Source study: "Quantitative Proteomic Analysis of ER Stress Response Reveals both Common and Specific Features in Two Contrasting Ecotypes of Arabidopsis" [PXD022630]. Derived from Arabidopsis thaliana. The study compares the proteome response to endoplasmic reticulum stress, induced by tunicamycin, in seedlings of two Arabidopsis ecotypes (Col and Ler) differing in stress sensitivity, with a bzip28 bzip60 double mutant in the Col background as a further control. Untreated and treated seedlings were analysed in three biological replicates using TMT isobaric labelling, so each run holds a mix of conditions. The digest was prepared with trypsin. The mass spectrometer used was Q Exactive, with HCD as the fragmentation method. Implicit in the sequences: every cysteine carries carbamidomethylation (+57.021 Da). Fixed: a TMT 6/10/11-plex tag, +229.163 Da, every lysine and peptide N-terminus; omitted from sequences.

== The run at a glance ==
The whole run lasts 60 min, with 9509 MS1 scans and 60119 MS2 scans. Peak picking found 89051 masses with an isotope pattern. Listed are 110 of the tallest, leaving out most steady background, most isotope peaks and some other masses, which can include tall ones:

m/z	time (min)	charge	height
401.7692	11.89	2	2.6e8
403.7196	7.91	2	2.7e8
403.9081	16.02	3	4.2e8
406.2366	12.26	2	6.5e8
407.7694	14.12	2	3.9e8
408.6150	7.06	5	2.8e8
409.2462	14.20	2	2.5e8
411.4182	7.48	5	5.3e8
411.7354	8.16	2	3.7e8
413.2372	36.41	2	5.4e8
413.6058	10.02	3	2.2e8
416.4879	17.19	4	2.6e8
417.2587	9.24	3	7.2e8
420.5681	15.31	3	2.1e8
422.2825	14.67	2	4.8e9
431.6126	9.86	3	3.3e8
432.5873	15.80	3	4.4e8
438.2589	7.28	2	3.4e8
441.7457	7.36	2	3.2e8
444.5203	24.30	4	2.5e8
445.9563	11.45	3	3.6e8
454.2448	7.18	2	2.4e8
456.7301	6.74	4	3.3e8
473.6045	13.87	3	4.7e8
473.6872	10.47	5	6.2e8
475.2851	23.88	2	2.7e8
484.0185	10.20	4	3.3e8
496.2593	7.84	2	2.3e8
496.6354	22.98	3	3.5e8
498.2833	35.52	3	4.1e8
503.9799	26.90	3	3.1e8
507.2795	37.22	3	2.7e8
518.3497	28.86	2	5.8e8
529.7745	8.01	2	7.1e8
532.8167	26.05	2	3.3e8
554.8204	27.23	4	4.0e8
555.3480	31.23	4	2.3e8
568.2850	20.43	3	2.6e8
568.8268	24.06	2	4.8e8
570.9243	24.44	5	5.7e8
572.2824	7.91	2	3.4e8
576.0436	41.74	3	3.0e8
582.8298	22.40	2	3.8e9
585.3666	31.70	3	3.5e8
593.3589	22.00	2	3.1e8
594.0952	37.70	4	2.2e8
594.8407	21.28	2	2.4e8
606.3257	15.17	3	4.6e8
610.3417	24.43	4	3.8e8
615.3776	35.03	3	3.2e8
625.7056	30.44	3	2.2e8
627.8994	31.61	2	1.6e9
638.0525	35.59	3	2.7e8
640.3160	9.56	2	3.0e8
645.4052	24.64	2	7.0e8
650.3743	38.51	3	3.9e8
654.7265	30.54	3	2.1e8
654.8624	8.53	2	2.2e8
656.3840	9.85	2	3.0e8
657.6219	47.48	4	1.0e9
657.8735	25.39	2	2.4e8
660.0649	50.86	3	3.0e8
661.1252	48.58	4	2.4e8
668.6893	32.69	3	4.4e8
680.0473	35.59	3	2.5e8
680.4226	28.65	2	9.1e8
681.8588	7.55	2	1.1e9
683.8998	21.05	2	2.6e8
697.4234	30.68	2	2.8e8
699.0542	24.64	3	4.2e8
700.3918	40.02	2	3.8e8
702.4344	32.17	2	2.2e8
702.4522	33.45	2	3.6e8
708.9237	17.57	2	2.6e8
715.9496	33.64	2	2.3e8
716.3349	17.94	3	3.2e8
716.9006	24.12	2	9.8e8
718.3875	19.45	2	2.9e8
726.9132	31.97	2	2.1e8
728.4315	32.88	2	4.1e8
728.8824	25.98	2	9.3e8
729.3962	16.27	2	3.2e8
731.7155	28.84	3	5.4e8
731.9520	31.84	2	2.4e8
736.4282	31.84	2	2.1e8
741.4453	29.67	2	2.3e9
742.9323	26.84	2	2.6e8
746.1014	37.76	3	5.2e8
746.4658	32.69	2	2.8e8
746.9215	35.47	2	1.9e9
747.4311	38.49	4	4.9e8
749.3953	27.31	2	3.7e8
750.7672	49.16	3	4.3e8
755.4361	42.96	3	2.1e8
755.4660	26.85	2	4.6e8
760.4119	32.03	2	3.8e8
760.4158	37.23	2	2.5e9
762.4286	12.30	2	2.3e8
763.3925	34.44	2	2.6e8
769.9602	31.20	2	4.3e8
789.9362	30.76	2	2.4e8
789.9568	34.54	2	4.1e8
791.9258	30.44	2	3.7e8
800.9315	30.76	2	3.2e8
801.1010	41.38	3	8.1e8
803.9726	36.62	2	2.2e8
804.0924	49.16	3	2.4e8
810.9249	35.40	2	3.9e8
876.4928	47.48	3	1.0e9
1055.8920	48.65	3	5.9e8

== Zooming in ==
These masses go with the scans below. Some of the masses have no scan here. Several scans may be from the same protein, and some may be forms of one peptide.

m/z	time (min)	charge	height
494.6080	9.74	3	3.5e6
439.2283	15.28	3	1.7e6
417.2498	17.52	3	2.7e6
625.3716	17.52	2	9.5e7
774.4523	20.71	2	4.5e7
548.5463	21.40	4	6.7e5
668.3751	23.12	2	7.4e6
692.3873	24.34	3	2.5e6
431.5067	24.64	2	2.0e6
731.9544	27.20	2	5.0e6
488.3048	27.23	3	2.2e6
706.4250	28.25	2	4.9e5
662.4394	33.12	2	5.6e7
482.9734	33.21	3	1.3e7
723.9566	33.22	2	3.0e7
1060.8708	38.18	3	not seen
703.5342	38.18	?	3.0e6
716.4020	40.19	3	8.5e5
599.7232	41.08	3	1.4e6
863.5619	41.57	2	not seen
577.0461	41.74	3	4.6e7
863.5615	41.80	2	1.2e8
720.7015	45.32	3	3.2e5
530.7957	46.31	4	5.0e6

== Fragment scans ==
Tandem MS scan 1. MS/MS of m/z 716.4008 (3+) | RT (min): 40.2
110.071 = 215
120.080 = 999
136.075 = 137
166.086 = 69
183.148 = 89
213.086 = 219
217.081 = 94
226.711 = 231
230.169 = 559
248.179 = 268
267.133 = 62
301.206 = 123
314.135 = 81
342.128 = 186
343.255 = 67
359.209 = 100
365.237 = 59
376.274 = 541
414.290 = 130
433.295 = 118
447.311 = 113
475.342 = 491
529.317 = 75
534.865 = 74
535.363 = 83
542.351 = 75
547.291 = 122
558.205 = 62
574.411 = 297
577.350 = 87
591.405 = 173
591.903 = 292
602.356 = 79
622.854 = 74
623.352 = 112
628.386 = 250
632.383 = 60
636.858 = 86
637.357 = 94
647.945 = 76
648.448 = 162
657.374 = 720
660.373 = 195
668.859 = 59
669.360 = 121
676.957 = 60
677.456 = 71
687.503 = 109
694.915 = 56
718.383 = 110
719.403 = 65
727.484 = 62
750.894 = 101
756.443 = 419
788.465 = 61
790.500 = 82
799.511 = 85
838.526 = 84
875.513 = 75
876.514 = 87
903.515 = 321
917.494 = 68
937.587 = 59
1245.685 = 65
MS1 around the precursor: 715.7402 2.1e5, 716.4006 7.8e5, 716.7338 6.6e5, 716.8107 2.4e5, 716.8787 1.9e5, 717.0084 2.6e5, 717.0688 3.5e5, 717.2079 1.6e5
Fragment ions: imm F = 120.080, b4 = 657.374, tag ion = 230.169, y1 = 376.274, y2 = 475.342, b5 = 756.443, b6 = 903.515, y3 = 574.411, int PN[Deamidated] = 213.086, int PN[Deamidated]E = 342.128, b2 = 414.290, b1 = 301.206, y9++ 13C = 623.352, int ES = 217.081, y5-NH3 = 799.511, b3 = 542.351, a6 = 875.513, y9++ = 622.854, int PN[Deamidated]ESE = 558.205
Match: AIQDVFPN[Deamidated]ESELVVK
Estimated confidence: 0.90
Protein: Succinate--CoA ligase [ADP-forming] subunit beta, mitochondrial (At2g20420, O82662)

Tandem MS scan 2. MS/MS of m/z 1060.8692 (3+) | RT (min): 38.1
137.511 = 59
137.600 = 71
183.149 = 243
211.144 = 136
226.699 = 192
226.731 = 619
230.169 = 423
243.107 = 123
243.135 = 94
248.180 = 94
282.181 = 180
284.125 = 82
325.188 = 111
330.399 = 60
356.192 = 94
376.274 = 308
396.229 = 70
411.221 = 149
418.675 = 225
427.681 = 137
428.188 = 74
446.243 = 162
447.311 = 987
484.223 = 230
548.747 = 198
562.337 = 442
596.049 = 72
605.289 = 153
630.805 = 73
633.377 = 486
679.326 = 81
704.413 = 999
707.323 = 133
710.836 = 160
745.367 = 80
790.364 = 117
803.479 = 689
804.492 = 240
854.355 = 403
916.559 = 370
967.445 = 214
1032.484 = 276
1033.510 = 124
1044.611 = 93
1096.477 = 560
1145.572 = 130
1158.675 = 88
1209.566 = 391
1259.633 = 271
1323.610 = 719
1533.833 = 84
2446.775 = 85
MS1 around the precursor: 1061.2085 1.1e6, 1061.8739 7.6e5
Fragment ions: y5 = 704.413, y2 = 447.311, b9 = 1323.610, y6 = 803.479, b7 = 1096.477, y4 = 633.377, y3 = 562.337, tag ion = 230.169, b5 = 854.355, b8 = 1209.566, y7 = 916.559, y1 = 376.274, b7-CH4SO = 1032.484, int PL-CO = 183.149, y6 13C = 804.492, b6 = 967.445, int PLA = 282.181, b2 = 446.243, int PLAE = 411.221, int PL = 211.144, b4 = 707.323, b8-CH4SO = 1145.572, int NQ = 243.107, b5-CH4SO = 790.364, int INP = 325.188, int NQL = 356.192, int LE = 243.135, y8 = 1044.611, y9 = 1158.675, a4 = 679.326, int NPLA = 396.229
Match: TDCTM[Oxidation]LEINPLAETSTNQLVAADAK
Estimated confidence: 0.99
Protein: Succinate--CoA ligase [ADP-forming] subunit beta, mitochondrial (At2g20420, O82662)

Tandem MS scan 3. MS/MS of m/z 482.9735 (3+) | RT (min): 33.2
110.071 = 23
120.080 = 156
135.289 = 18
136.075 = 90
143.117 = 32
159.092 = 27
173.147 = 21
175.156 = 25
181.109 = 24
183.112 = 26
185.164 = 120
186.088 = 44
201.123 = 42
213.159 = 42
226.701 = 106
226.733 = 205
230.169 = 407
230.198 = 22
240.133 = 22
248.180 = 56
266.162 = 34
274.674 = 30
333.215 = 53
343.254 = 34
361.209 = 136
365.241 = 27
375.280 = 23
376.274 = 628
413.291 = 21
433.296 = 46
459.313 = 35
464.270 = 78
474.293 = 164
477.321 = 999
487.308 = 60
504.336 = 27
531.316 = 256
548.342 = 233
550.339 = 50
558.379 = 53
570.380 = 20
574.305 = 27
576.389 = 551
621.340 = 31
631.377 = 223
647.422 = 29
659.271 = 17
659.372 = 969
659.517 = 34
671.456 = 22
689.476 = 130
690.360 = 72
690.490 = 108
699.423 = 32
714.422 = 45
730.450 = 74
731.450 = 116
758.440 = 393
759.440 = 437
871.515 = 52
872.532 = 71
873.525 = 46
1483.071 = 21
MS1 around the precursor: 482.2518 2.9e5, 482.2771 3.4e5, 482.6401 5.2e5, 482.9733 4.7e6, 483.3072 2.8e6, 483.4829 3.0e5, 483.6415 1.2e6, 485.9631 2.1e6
Fragment ions: y2 = 477.321, b4 = 659.372, y1 = 376.274, y3 = 576.389, tag ion = 230.169, b5 = 758.440, b3 = 531.316, a4 = 631.377, b2 = 474.293, b1 = 361.209, y4 = 689.476, int VL-CO = 185.164, y4 13C = 690.490, a5 = 730.450, y3-H2O = 558.379, a1 = 333.215, int GQ = 186.088, int VL = 213.159, int VT = 201.123, y2-H2O = 459.313, int VT-H2O = 183.112, y4-H2O = 671.456
Match: MLGQVLVTK
Estimated confidence: 0.99
Protein: Succinate--CoA ligase [ADP-forming] subunit beta, mitochondrial (At2g20420, O82662)

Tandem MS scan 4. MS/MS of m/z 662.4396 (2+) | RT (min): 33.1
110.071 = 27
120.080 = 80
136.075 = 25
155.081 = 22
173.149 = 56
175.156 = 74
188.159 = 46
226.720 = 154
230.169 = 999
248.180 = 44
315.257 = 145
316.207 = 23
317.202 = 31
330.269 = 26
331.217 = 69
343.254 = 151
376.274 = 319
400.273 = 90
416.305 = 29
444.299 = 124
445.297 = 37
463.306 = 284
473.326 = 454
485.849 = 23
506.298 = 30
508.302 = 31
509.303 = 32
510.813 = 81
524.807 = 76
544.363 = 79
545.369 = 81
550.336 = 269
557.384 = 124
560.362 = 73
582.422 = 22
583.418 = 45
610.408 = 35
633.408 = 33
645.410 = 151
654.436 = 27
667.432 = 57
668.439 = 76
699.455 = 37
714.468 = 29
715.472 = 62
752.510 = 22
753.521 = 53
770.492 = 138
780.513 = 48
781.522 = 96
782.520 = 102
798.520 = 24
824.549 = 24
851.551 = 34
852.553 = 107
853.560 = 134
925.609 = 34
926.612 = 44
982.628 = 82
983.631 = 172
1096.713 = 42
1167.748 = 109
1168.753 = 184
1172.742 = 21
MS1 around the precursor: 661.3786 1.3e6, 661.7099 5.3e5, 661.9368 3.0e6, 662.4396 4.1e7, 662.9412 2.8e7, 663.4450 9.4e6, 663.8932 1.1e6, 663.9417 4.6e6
Fragment ions: tag ion = 230.169, y2 = 473.326, y1 = 376.274, b1 = 343.254, a1 = 315.257, b2 = 400.273, y3 = 544.363, b5 = 667.432, b6 = 780.513, b4 = 610.408, b7 = 851.551, y5 = 714.468, a6 = 752.510, a4 = 582.422
Match: IGPLGLAPK
Estimated confidence: 0.99
Protein: Large ribosomal subunit protein uL11z (RPL12A, P50883) (or a close relative)

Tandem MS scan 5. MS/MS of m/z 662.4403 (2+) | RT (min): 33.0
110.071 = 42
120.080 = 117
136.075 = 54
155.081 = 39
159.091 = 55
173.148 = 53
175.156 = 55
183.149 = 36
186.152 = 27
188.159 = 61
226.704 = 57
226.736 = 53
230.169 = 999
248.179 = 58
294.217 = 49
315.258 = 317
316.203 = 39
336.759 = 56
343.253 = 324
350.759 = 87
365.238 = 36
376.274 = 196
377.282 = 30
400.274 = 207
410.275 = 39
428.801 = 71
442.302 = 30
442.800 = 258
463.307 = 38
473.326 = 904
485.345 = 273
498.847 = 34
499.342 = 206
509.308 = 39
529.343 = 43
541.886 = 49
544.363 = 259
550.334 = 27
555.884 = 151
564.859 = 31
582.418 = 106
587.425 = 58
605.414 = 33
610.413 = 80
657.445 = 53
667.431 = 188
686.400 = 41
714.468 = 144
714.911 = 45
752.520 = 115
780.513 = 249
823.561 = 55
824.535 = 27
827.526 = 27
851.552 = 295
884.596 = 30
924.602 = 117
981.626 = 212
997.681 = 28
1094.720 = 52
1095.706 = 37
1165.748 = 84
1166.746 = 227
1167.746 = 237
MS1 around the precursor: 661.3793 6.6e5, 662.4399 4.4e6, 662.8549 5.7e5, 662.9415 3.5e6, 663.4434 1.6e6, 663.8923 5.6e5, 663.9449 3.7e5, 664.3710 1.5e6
Same precursor as scan 4 and at about the same time. Shared peaks include that scan's b4, b5, b6, b7, y1, y2, y3 and y5.
Fragment ions: tag ion = 230.169, y2 = 473.326, b1 = 343.253, a1 = 315.258, b7 = 851.552, y3 = 544.363, b6 = 780.513, y8 = 981.626, b2 = 400.274, y1 = 376.274, b5 = 667.431, y5 = 714.468, y7 = 924.602, a6 = 752.520, a4 = 582.418, b4 = 610.413, a7 = 823.561, y4 = 657.445, int GP = 155.081, y1 13C = 377.282
Match: IGPLGLAPK
Estimated confidence: 0.99
Protein: Large ribosomal subunit protein uL11z (RPL12A, P50883) (or a close relative)

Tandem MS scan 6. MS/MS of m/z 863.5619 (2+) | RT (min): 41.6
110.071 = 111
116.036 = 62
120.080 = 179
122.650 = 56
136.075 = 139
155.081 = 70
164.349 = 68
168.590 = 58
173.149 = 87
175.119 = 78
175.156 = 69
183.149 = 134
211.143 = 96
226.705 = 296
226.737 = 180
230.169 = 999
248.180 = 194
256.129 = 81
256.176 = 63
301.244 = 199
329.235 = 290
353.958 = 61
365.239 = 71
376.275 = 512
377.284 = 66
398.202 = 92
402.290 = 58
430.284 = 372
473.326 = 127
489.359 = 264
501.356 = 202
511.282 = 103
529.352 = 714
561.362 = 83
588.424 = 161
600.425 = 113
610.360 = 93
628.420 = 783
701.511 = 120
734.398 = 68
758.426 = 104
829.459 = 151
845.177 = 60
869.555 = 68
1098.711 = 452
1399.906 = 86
Fragment ions: tag ion = 230.169, b4 = 628.420, b3 = 529.352, y1 = 376.275, y9 = 1098.711, b2 = 430.284, b1 = 329.235, y2 = 489.359, a3 = 501.356, a1 = 301.244, y3 = 588.424, y4 = 701.511, a4 = 600.425, int PSAAAL = 511.282, int PSAAA = 398.202, int PSA = 256.129, y1 13C = 377.284, a2 = 402.290
Match: VTVVPSAAALVIK
Estimated confidence: 0.99
Protein: Large ribosomal subunit protein uL11z (RPL12A, P50883) (or a close relative)

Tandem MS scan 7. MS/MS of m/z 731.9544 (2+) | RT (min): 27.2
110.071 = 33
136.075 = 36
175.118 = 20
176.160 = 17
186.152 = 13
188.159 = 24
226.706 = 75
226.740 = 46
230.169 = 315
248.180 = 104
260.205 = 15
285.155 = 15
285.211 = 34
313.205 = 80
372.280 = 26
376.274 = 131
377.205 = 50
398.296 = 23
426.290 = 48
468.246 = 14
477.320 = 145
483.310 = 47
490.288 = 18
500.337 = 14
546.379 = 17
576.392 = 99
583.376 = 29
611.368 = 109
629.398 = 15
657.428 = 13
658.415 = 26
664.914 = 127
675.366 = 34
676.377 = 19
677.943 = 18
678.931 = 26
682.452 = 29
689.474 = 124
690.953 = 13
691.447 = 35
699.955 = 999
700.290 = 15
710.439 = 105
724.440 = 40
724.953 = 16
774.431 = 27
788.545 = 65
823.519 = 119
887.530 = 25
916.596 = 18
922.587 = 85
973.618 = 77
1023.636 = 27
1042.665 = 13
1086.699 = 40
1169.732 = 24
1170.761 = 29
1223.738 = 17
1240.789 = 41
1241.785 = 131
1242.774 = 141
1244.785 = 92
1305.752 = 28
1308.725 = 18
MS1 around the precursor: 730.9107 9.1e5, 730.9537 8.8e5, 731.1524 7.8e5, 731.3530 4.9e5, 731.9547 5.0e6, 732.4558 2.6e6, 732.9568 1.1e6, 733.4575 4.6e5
Relative to scan 3, the neutral mass is about 16.00 Da heavier. Recurring here: that scan's y1, y2, y3 and y4. Moved by the same mass: scan 3's b1 to 377.205, b2 to 490.288, b4 to 675.366, b5 to 774.431.
Fragment ions: prec-CH4SO++ = 699.955, tag ion = 230.169, y2 = 477.320, y1 = 376.274, y4 = 689.474, b6-CH4SO = 823.519, b4-CH4SO = 611.368, b5-CH4SO = 710.439, y3 = 576.392, b7-CH4SO = 922.587, y7 = 973.618, y5 = 788.545, b1 = 377.205, b2-CH4SO = 426.290, b3-CH4SO = 483.310, y8 = 1086.699, b4 = 675.366, b8-CH4SO = 1023.636, b5 = 774.431, b6 = 887.530, b4 13C = 676.377, y6 = 916.596, b2 = 490.288
Match: M[Oxidation]LGQVLVTK
Estimated confidence: 0.99
Protein: Succinate--CoA ligase [ADP-forming] subunit beta, mitochondrial (At2g20420, O82662)

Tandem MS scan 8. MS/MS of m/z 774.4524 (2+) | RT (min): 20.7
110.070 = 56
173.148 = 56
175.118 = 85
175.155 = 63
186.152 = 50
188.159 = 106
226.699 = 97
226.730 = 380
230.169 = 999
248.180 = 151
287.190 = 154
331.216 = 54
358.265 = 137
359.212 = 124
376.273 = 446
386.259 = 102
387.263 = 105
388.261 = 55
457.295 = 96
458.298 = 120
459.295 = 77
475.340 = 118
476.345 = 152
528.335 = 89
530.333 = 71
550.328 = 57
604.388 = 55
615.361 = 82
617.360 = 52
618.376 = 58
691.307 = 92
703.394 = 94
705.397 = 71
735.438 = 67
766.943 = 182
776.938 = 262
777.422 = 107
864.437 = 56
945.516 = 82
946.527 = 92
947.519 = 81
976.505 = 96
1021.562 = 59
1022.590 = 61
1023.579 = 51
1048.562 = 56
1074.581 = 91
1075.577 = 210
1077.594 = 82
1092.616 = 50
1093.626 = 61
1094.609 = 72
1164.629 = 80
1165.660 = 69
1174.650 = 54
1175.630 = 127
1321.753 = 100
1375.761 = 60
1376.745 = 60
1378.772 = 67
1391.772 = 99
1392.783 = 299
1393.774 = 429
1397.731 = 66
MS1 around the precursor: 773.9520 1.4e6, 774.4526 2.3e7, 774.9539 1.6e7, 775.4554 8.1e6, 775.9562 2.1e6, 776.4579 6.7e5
Fragment ions: tag ion = 230.169, y1 = 376.273, b1 = 287.190, a2 = 358.265, y2 = 475.340, b2 = 386.259, b3 = 457.295, y8-NH3 = 1074.581, b4 = 528.335, b5 = 615.361, y3 = 604.388
Match: GVAASSLEEVK
Estimated confidence: 0.99
Protein: Succinate--CoA ligase [ADP-forming] subunit beta, mitochondrial (At2g20420, O82662)

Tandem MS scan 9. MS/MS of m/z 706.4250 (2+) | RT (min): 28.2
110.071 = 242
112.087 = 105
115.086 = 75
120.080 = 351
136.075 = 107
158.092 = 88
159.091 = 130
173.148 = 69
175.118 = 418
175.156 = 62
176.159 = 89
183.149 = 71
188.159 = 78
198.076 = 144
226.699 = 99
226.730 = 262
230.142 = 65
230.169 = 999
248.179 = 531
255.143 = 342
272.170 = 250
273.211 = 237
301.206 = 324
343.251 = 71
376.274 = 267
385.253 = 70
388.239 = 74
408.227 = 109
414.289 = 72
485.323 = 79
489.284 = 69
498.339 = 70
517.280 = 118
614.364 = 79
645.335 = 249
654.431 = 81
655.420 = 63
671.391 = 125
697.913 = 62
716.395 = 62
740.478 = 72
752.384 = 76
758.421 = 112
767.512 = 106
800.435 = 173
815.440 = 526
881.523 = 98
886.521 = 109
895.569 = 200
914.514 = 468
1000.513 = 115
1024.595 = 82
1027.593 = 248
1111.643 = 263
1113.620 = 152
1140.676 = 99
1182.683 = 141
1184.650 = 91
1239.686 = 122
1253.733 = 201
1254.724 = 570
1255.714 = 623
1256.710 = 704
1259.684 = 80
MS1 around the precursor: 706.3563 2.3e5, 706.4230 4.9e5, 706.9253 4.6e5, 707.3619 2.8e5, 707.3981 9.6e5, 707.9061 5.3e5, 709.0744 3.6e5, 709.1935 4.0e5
Fragment ions: tag ion = 230.169, b6 = 815.440, b7 = 914.514, y1 = 175.118, y2-NH3 = 255.143, b1 = 301.206, y10 = 1111.643, y2 = 272.170, b4 = 645.335, b8 = 1027.593, a1 = 273.211, y8 = 895.569, b3 = 517.280, b5 = 758.421, a7 = 886.521, y7 = 767.512, imm R-NH3 = 112.087, b9 = 1140.676, y1-NH3 = 158.092, y6 = 654.431, b2 = 388.239, y4 = 498.339, y3 = 385.253, a3 = 489.284, prec-NH3++ = 697.913
Match: ASEQLGVILPR
Estimated confidence: 0.99
Protein: DDB1- and CUL4-associated factor 13 (AT9943_LOCUS16950, A0A7G2F4C7)

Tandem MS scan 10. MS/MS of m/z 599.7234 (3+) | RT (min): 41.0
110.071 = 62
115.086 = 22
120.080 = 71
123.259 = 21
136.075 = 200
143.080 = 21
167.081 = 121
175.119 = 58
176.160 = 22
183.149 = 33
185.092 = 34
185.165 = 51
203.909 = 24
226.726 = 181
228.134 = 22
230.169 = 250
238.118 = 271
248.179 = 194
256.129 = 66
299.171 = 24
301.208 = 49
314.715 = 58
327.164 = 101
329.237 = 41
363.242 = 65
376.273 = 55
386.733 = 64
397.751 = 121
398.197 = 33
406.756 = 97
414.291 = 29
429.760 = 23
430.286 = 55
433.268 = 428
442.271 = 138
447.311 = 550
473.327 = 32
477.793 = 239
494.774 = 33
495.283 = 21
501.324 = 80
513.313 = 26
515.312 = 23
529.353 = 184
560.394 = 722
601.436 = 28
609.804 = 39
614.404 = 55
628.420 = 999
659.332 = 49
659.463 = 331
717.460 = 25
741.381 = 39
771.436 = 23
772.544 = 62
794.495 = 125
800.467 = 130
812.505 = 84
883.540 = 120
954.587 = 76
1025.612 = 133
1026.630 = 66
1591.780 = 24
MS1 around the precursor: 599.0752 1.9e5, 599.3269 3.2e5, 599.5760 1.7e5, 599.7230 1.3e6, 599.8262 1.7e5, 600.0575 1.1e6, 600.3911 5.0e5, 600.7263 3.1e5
Against scan 6, the neutral mass is about 71.04 Da heavier. Shared peaks include that scan's b1, b2, b3 and b4. Shifted by that mass: scan 6's y1 to 447.311 (y2 here), y2 to 560.394 (y3 here), y3 to 659.463 (y4 here), y4 to 772.544 (y5 here).
Fragment ions: b4 = 628.420, y3 = 560.394, y2 = 447.311, y4 = 659.463, int PSA-H2O = 238.118, tag ion = 230.169, b3 = 529.353, b9 = 1025.612, b6-H2O = 794.495, int PS-H2O = 167.081, b7 = 883.540, int PSAA = 327.164, b6 = 812.505, int PSA = 256.129, b9 13C = 1026.630, y5 = 772.544, b2 = 430.286, b1 = 329.237, int PS = 185.092, int PSAAA = 398.197, int AA-CO = 115.086, int AA = 143.080
Match: VTVVPSAAALVIKA
Estimated confidence: 0.99
Protein: Large ribosomal subunit protein uL11z (RPL12A, P50883) (or a close relative)

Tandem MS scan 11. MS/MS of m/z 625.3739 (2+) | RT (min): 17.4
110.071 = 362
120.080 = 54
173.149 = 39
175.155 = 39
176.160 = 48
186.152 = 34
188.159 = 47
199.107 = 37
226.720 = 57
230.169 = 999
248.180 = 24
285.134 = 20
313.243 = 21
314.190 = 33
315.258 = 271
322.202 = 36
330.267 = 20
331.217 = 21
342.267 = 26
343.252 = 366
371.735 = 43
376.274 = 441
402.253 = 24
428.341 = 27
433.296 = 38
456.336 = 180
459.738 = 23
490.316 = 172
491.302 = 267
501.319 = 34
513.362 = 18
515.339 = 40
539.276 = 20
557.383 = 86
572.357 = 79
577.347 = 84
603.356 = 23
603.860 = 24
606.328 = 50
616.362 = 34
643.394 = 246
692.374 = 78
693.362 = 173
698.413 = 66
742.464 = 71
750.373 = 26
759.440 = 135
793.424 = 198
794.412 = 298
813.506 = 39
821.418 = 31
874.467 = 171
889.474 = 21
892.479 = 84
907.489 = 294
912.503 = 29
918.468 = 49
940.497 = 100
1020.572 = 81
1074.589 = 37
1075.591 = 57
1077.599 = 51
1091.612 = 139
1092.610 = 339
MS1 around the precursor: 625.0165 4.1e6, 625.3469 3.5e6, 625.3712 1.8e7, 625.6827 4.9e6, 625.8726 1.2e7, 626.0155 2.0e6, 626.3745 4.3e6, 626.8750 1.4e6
Fragment ions: tag ion = 230.169, y1 = 376.274, b1 = 343.252, y5 = 794.412, y6 = 907.489, a1 = 315.258, y2 = 491.302, b2 = 456.336, y4 = 693.362, b6 = 874.467, b5 = 759.440, b3 = 557.383, y3 = 606.328, prec-H2O++ = 616.362, a2 = 428.341, y6-H2O = 889.474
Match: ILTSDDK
Estimated confidence: 0.90
Protein: Succinate--CoA ligase [ADP-forming] subunit beta, mitochondrial (At2g20420, O82662)
Likely co-fragmented peptide: TALYDFHVAHGGK (3+), giving b2 = 402.253, y2 = 433.296, y3 = 490.316, b3 = 515.339, y5 = 698.413, b5 = 793.424, b6 = 940.497

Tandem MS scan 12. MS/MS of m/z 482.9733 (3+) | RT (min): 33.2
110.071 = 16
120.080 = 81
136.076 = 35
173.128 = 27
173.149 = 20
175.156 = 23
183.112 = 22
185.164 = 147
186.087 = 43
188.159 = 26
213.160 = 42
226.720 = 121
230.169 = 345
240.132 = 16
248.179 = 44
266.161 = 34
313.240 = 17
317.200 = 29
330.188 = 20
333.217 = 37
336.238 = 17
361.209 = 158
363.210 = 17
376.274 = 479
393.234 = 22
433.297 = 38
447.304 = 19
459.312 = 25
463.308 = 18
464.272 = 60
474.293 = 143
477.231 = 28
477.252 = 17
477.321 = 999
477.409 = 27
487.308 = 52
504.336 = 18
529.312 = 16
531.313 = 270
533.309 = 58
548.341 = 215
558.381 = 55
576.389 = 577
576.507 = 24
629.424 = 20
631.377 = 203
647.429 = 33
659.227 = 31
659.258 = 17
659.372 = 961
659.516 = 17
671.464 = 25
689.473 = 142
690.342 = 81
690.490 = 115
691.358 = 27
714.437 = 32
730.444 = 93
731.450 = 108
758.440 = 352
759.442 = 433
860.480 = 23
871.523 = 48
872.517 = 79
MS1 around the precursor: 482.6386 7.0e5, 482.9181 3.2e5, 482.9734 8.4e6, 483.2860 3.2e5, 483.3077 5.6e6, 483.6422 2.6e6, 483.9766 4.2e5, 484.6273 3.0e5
The same precursor as scan 3 and at about the same time. Shared peaks include that scan's b2, b3, b4, b5, y1, y2, y3 and y4.
Fragment ions: y2 = 477.321, b4 = 659.372, y3 = 576.389, y1 = 376.274, b5 = 758.440, tag ion = 230.169, b3 = 531.313, a4 = 631.377, b1 = 361.209, int VL-CO = 185.164, b2 = 474.293, y4 = 689.473, a5 = 730.444, y3-H2O = 558.381, b6 = 871.523, int GQ = 186.087, int VL = 213.160, a1 = 333.217, y2-H2O = 459.312, y4-H2O = 671.464, y4-H2O++ = 336.238
Match: MLGQVLVTK
Estimated confidence: 0.99
Protein: Succinate--CoA ligase [ADP-forming] subunit beta, mitochondrial (At2g20420, O82662)

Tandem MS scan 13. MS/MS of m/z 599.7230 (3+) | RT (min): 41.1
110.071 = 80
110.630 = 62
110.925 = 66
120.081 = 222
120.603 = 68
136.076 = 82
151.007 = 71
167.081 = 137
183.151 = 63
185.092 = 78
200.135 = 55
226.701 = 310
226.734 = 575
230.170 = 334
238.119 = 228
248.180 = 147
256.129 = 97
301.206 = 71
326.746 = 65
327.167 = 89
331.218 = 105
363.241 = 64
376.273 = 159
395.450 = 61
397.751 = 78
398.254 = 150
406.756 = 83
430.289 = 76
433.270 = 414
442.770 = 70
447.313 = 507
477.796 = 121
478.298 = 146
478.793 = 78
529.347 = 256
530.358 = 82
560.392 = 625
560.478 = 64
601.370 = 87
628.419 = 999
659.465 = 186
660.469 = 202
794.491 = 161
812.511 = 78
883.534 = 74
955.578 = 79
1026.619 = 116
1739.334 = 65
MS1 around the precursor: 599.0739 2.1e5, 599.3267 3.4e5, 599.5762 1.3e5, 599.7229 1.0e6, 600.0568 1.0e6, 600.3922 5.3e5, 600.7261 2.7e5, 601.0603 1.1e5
The same precursor as scan 10 and at about the same time. Recurring here: scan 10's b2, b3, b4, b6, b7, y2, y3 and y4.
Fragment ions: b4 = 628.419, y3 = 560.392, y2 = 447.313, tag ion = 230.170, b3 = 529.347, int PSA-H2O = 238.119, y4 = 659.465, b6-H2O = 794.491, int PSA = 256.129, int PSAA = 327.167, b3 13C = 530.358, b6 = 812.511, b2 = 430.289, b7 = 883.534
Match: VTVVPSAAALVIKA
Estimated confidence: 0.99
Protein: Large ribosomal subunit protein uL11z (RPL12A, P50883) (or a close relative)

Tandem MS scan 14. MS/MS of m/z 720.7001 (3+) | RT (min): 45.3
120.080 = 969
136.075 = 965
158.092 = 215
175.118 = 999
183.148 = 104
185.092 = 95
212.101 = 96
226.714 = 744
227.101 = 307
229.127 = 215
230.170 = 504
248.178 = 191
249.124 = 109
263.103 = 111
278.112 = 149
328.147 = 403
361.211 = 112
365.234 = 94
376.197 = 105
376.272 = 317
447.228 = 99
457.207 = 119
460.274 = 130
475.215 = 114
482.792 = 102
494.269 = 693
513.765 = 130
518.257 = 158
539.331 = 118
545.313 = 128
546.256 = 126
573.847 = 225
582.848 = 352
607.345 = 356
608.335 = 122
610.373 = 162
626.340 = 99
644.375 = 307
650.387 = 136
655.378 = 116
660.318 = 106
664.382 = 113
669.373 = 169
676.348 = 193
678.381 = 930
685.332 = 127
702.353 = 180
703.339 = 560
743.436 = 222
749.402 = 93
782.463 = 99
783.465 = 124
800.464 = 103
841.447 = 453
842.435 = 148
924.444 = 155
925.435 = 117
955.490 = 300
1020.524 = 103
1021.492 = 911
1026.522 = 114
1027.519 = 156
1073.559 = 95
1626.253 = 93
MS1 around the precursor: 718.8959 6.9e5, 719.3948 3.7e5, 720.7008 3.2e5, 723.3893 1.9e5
Fragment ions: y1 = 175.118, imm F = 120.080, imm Y = 136.075, b4 = 678.381, y9 = 1021.492, tag ion = 230.170, b5 = 841.447, b3 = 607.345, b6 = 955.490, y1-NH3 = 158.092, int PSSVF = 518.257, y8 = 924.444, int YN = 278.112, a4 = 650.387, b2 = 460.274, y8 13C = 925.435, b7 = 1026.522, b1 = 361.211, y12++ = 660.318, int VFEA = 447.228, int PS = 185.092
Match: MVFAYNALPSSVFEAER
Estimated confidence: 0.99
Protein: Protein RETICULATA, chloroplastic (RE, B9DFK5)

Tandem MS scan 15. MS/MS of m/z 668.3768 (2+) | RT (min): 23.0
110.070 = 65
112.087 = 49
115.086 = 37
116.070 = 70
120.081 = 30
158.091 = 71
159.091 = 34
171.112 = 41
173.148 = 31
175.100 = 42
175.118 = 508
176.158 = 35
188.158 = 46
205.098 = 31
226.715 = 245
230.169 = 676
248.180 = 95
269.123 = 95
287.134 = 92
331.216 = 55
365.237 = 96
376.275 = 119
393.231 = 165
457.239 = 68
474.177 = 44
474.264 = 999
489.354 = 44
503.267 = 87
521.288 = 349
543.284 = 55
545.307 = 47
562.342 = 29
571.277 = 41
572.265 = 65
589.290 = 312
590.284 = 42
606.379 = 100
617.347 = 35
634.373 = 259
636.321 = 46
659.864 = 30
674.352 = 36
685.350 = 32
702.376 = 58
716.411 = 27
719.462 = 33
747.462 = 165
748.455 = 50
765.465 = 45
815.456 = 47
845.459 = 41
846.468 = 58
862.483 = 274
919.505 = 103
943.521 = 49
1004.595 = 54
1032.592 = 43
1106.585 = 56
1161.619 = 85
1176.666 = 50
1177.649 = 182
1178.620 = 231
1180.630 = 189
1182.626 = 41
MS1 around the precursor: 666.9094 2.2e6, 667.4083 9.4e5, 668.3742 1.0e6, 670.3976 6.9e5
Fragment ions: y4 = 474.264, tag ion = 230.169, y1 = 175.118, b2 = 521.288, y5 = 589.290, b5 = 862.483, b3 = 634.373, b1 = 393.231, b4 = 747.462, b6 = 919.505, a3 = 606.379, a1 = 365.237, y2-NH3 = 287.134, b8 = 1161.619, y1-NH3 = 158.091, y4-NH3 = 457.239, y5-NH3 = 572.265, y6 = 702.376, a7 = 1004.595, b4 13C = 748.455, y8 = 943.521, imm R-NH3 = 112.087, y7 = 815.456, b7 = 1032.592, y5 13C = 590.284, int GL = 171.112, y5-H2O = 571.277, b5-NH3 = 845.459, b3-NH3 = 617.347, a4 = 719.462, y6-NH3 = 685.350, prec-NH3++ = 659.864
Match: YQIIN[Deamidated]GLER
Estimated confidence: 0.99
Protein: Protein RETICULATA, chloroplastic (RE, B9DFK5) (or a close relative)

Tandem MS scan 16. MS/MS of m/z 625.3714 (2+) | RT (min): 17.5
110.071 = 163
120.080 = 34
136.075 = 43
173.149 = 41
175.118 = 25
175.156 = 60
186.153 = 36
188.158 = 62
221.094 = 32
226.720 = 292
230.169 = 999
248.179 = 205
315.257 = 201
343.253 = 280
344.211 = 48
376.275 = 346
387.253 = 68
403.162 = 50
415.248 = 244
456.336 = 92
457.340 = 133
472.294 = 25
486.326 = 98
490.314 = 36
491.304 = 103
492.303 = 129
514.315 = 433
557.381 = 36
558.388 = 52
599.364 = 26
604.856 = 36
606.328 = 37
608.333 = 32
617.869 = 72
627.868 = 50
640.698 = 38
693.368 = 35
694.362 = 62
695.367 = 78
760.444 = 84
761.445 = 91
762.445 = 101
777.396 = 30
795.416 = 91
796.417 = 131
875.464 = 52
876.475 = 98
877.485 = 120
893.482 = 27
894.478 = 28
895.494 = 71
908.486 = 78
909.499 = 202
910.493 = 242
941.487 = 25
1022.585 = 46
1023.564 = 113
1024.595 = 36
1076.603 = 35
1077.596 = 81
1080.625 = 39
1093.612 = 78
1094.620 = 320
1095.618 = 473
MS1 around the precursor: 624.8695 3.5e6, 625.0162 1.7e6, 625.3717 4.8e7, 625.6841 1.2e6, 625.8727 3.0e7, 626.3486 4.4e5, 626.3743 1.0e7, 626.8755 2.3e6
Same precursor as scan 11 and at about the same time. The peaks in common include scan 11's b1, b2, b3, y1, y2 and y3.
Fragment ions: tag ion = 230.169, y1 = 376.275, b1 = 343.253, a1 = 315.257, y2 = 491.304, b2 = 456.336, y3 = 606.328, b3 = 557.381
Match: ILTSDDK
Estimated confidence: 0.80
Not ruled out: another sequence or form, probability 0.20
Protein: Succinate--CoA ligase [ADP-forming] subunit beta, mitochondrial (At2g20420, O82662), if the peptide is right

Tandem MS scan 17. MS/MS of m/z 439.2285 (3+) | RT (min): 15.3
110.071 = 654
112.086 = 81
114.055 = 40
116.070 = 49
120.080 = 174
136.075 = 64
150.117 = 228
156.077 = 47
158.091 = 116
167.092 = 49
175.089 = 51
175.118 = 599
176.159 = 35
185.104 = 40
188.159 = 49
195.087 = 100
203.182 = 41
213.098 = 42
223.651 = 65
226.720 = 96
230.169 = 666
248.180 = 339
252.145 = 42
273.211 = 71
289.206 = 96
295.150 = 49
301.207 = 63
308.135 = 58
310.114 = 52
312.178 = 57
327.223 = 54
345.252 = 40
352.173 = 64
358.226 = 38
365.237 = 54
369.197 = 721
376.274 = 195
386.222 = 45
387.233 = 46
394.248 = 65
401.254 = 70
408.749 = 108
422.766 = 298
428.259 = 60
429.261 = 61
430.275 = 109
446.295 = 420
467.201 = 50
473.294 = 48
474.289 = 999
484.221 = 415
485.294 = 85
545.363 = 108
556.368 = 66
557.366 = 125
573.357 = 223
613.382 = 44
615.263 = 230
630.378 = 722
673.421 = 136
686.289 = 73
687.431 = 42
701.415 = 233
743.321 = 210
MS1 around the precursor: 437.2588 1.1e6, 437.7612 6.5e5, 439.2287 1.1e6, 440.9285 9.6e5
Fragment ions: b2 = 474.289, b4 = 630.378, y3 = 369.197, tag ion = 230.169, imm H = 110.071, y1 = 175.118, a2 = 446.295, y4 = 484.221, b5 = 701.415, y5 = 615.263, b3 = 573.357, y7 = 743.321, imm F = 120.080, a5 = 673.421, y1-NH3 = 158.091, a3 = 545.363, int GH = 195.087, imm R-NH3 = 112.086, y3-NH3 = 352.173, y5++ = 308.135, y2 = 312.178, b1 = 327.223, int DGH = 310.114, y4-NH3 = 467.201, int GH-CO = 167.092, y2-NH3 = 295.150, y3++ = 185.104
Match: PFVGAMDGHR
Estimated confidence: 0.99
Protein: DDB1- and CUL4-associated factor 13 (AT9943_LOCUS16950, A0A7G2F4C7)

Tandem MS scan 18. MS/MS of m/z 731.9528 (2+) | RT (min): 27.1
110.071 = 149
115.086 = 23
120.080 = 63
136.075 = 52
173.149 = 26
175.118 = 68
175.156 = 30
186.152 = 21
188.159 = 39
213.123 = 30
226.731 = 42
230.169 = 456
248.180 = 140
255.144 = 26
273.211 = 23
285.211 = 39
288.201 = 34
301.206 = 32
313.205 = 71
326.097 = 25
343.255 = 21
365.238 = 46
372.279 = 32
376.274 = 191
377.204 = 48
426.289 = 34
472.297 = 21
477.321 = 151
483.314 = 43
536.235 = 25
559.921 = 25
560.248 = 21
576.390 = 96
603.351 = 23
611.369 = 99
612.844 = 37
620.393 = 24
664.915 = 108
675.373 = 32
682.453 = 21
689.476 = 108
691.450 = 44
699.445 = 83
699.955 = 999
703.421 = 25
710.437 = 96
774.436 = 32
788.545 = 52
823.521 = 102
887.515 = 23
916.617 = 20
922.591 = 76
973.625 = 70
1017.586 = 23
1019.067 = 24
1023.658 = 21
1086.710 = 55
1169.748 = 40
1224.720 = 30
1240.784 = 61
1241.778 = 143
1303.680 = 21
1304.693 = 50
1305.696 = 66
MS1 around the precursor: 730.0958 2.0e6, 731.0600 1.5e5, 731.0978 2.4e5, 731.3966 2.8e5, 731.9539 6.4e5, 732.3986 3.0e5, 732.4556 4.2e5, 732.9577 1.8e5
The same precursor as scan 7 and at about the same time. The peaks in common include that scan's y1, y2, y3, y4, y5, y6, y7 and y8.
Fragment ions: prec-CH4SO++ = 699.955, tag ion = 230.169, y1 = 376.274, y2 = 477.321, y4 = 689.476, b6-CH4SO = 823.521, b4-CH4SO = 611.369, y3 = 576.390, b5-CH4SO = 710.437, b7-CH4SO = 922.591, y7 = 973.625, y8 = 1086.710, y5 = 788.545, b1 = 377.204, b3-CH4SO = 483.314, b2-CH4SO = 426.289, b4 = 675.373, b5 = 774.436, b6 = 887.515, y6 = 916.617
Match: M[Oxidation]LGQVLVTK
Estimated confidence: 0.99
Protein: Succinate--CoA ligase [ADP-forming] subunit beta, mitochondrial (At2g20420, O82662)

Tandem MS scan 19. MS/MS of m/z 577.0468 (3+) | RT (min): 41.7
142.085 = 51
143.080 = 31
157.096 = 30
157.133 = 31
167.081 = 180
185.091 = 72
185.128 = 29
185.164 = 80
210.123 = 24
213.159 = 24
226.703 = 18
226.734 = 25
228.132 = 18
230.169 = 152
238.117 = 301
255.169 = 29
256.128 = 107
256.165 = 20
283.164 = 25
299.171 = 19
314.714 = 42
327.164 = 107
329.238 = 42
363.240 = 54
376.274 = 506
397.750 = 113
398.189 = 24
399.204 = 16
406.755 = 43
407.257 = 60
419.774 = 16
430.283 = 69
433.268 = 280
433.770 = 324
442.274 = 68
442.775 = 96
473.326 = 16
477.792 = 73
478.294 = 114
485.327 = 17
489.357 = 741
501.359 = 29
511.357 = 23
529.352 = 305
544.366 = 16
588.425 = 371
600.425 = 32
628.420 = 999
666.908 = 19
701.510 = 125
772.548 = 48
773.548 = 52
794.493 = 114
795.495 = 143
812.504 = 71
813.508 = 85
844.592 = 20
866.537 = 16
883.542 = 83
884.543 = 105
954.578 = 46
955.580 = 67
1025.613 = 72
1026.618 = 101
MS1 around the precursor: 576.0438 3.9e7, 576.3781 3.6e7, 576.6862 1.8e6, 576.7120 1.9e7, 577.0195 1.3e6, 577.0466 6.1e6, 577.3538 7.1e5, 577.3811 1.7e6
Fragment ions: b4 = 628.420, y2 = 489.357, y1 = 376.274, y3 = 588.425, b3 = 529.352, int PSA-H2O = 238.117, int PS-H2O = 167.081, tag ion = 230.169, b6-H2O 13C = 795.495, y4 = 701.510, b6-H2O = 794.493, int PSAA = 327.164, int PSA = 256.128, b7 13C = 884.543, b9 13C = 1026.618, b6 13C = 813.508, b7 = 883.542, int LV-CO = 185.164, b9 = 1025.613, int PS = 185.091, b6 = 812.504, b2 = 430.283, b8 13C = 955.580, y5 13C = 773.548, y5 = 772.548, b8 = 954.578, b1 = 329.238, a4 = 600.425, int AL-CO = 157.133, int AA = 143.080, int PS-CO = 157.096, a3 = 501.359, int AL = 185.128, int LV = 213.159, int AAL = 256.165
Match: VTVVPSAAALVIK picked at isotope +3
Estimated confidence: 0.99
Protein: Large ribosomal subunit protein uL11z (RPL12A, P50883) (or a close relative)

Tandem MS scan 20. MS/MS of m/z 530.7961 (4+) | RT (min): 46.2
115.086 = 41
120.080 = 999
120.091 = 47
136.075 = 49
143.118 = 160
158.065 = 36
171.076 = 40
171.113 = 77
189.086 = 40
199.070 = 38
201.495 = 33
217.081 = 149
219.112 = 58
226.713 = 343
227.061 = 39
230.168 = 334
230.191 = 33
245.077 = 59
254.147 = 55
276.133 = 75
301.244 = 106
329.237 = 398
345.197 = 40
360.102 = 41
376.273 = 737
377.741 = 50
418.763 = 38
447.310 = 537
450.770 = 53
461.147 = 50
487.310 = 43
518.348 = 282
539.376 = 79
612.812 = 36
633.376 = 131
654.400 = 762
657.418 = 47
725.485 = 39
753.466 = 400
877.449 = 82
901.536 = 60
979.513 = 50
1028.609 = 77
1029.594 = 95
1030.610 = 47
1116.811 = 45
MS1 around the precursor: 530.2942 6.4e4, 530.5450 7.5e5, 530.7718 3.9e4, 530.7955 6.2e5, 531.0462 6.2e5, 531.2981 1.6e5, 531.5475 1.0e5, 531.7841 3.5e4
Fragment ions: imm F = 120.080, b4 = 654.400, y1 = 376.273, y2 = 447.310, b5 = 753.466, b1 = 329.237, tag ion = 230.168, y3 = 518.348, int GI-CO = 143.118, int TD = 217.081, y4 = 633.376, a1 = 301.244, y6 = 877.449, b3 = 539.376, b8 = 1028.609, int GI = 171.113, int FAG = 276.133, int DE = 245.077, int FA = 219.112, int TDED = 461.147, int DED = 360.102, int TD-CO = 189.086, int DE-H2O = 227.061, int TD-H2O = 199.070
Match: VPIDVFAGITDEDAAK picked at isotope +1
Estimated confidence: 0.99
Protein: Succinate--CoA ligase [ADP-forming] subunit beta, mitochondrial (At2g20420, O82662)

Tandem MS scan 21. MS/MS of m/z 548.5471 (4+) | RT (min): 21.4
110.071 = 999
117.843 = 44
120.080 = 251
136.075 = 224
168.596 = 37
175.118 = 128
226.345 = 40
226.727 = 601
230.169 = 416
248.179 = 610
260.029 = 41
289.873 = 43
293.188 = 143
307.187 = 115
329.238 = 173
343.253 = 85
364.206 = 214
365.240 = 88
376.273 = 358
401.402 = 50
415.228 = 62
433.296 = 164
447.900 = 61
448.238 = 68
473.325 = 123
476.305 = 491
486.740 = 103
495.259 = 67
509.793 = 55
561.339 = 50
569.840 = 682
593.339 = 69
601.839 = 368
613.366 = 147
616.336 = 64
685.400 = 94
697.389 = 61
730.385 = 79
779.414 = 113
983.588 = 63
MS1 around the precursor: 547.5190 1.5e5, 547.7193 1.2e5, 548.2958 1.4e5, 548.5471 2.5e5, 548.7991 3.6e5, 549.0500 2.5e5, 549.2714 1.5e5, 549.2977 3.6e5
Fragment ions: imm H = 110.071, y8-CH4SO++ = 569.840, b2 = 476.305, tag ion = 230.169, y8++ = 601.839, y1 = 376.273, imm F = 120.080, b4++ = 364.206, b1 = 329.238, b3 = 613.366, b3++ = 307.187, b6-NH3++ = 486.740, y4-CH4SO = 685.400, b6++ = 495.259, y6++ = 509.793
Match: VFHNFDPSLRPM[Oxidation]EK
Estimated confidence: 0.85
Not ruled out: another sequence or form, probability 0.15
Protein: DDB1- and CUL4-associated factor 13 (AT9943_LOCUS16950, A0A7G2F4C7)

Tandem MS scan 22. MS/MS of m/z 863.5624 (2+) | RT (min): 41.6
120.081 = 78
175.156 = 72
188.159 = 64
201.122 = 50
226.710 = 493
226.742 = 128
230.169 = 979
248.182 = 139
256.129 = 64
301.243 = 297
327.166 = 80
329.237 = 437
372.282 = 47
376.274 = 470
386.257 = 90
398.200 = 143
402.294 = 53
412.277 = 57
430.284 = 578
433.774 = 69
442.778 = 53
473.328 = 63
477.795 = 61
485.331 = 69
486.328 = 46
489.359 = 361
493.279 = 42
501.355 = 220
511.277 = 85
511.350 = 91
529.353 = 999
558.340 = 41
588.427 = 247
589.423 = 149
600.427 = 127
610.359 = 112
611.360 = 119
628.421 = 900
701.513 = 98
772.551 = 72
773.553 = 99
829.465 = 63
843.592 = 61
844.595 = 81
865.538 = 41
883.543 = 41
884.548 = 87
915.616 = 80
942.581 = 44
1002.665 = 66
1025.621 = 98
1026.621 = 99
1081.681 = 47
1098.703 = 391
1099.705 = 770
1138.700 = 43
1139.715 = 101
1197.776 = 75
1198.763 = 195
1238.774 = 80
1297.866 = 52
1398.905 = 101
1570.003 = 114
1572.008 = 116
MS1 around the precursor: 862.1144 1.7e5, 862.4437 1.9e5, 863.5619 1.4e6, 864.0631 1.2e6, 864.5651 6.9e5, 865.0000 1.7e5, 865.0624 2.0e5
The same precursor as scan 6 and at about the same time. The peaks in common include scan 6's b2, b3, b4, y1, y2, y3, y4 and y9.
Fragment ions: b3 = 529.353, tag ion = 230.169, b4 = 628.421, b2 = 430.284, y1 = 376.274, b1 = 329.237, y9 = 1098.703, y2 = 489.359, a1 = 301.243, y3 = 588.427, a3 = 501.355, y3 13C = 589.423, int PSAAA = 398.200, a4 = 600.427, b9 13C = 1026.621, y4 = 701.513, b9 = 1025.621, int PSAA = 327.166, y10 = 1197.776, y5 = 772.551, int PSA = 256.129, y6 = 843.592, b2-H2O = 412.277, a2 = 402.294, int TV = 201.122, y9-NH3 = 1081.681, b10 = 1138.700, b7-H2O = 865.538, b7 = 883.543
Match: VTVVPSAAALVIK
Estimated confidence: 0.99
Protein: Large ribosomal subunit protein uL11z (RPL12A, P50883) (or a close relative)

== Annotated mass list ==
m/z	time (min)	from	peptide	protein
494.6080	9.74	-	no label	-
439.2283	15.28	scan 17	PFVGAMDGHR	DDB1- and CUL4-associated factor 13 (A0A7G2F4C7)
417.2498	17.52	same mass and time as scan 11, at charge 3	ILTSDDK	At2g20420
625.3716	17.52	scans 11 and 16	ILTSDDK	At2g20420
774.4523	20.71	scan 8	GVAASSLEEVK	At2g20420
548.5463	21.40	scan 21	VFHNFDPSLRPM[Oxidation]EK	DDB1- and CUL4-associated factor 13 (A0A7G2F4C7)
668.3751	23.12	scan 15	YQIIN[Deamidated]GLER	RE (or a close relative)
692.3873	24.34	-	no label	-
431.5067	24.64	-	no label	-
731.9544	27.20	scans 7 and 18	M[Oxidation]LGQVLVTK	At2g20420
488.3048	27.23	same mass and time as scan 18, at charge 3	M[Oxidation]LGQVLVTK	At2g20420
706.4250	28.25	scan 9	ASEQLGVILPR	DDB1- and CUL4-associated factor 13 (A0A7G2F4C7)
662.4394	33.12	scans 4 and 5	IGPLGLAPK	RPL12A (or a close relative)
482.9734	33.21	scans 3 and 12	MLGQVLVTK	At2g20420
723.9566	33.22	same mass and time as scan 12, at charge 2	MLGQVLVTK	At2g20420
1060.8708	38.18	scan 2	TDCTM[Oxidation]LEINPLAETSTNQLVAADAK	At2g20420
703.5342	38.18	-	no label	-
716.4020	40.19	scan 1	AIQDVFPN[Deamidated]ESELVVK	At2g20420
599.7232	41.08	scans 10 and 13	VTVVPSAAALVIKA	RPL12A (or a close relative)
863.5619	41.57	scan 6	VTVVPSAAALVIK	RPL12A (or a close relative)
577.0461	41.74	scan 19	VTVVPSAAALVIK picked at isotope +3	RPL12A (or a close relative)
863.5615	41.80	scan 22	VTVVPSAAALVIK	RPL12A (or a close relative)
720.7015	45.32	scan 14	MVFAYNALPSSVFEAER	RE
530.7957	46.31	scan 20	VPIDVFAGITDEDAAK picked at isotope +1	At2g20420

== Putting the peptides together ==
- Scans 1, 2, 3, 7, 8, 11, 12, 18 and 20: 6 peptides of Succinate--CoA ligase [ADP-forming] subunit beta, mitochondrial (At2g20420, O82662). These scans cover residues 48-58, 60-74, 110-118, 181-196, 225-249 and 338-344 of its 421 residues. Scan 16 may belong here too.
- Scans 4, 5, 6, 10, 13, 19 and 22: 3 peptides of Large ribosomal subunit protein uL11z (RPL12A, P50883). These scans cover residues 32-40 and 72-85 of its 166 residues. Each could also come from a close relative.
- Scans 9, 17 and 21: 3 peptides of DDB1- and CUL4-associated factor 13 (AT9943_LOCUS16950, A0A7G2F4C7). These scans cover residues 24-37, 57-66 and 369-379 of its 458 residues.
- Scans 14 and 15: 2 peptides of Protein RETICULATA, chloroplastic (RE, B9DFK5). These scans cover residues 287-303 and 380-388 of its 432 residues. 1 of the peptides could also come from a close relative.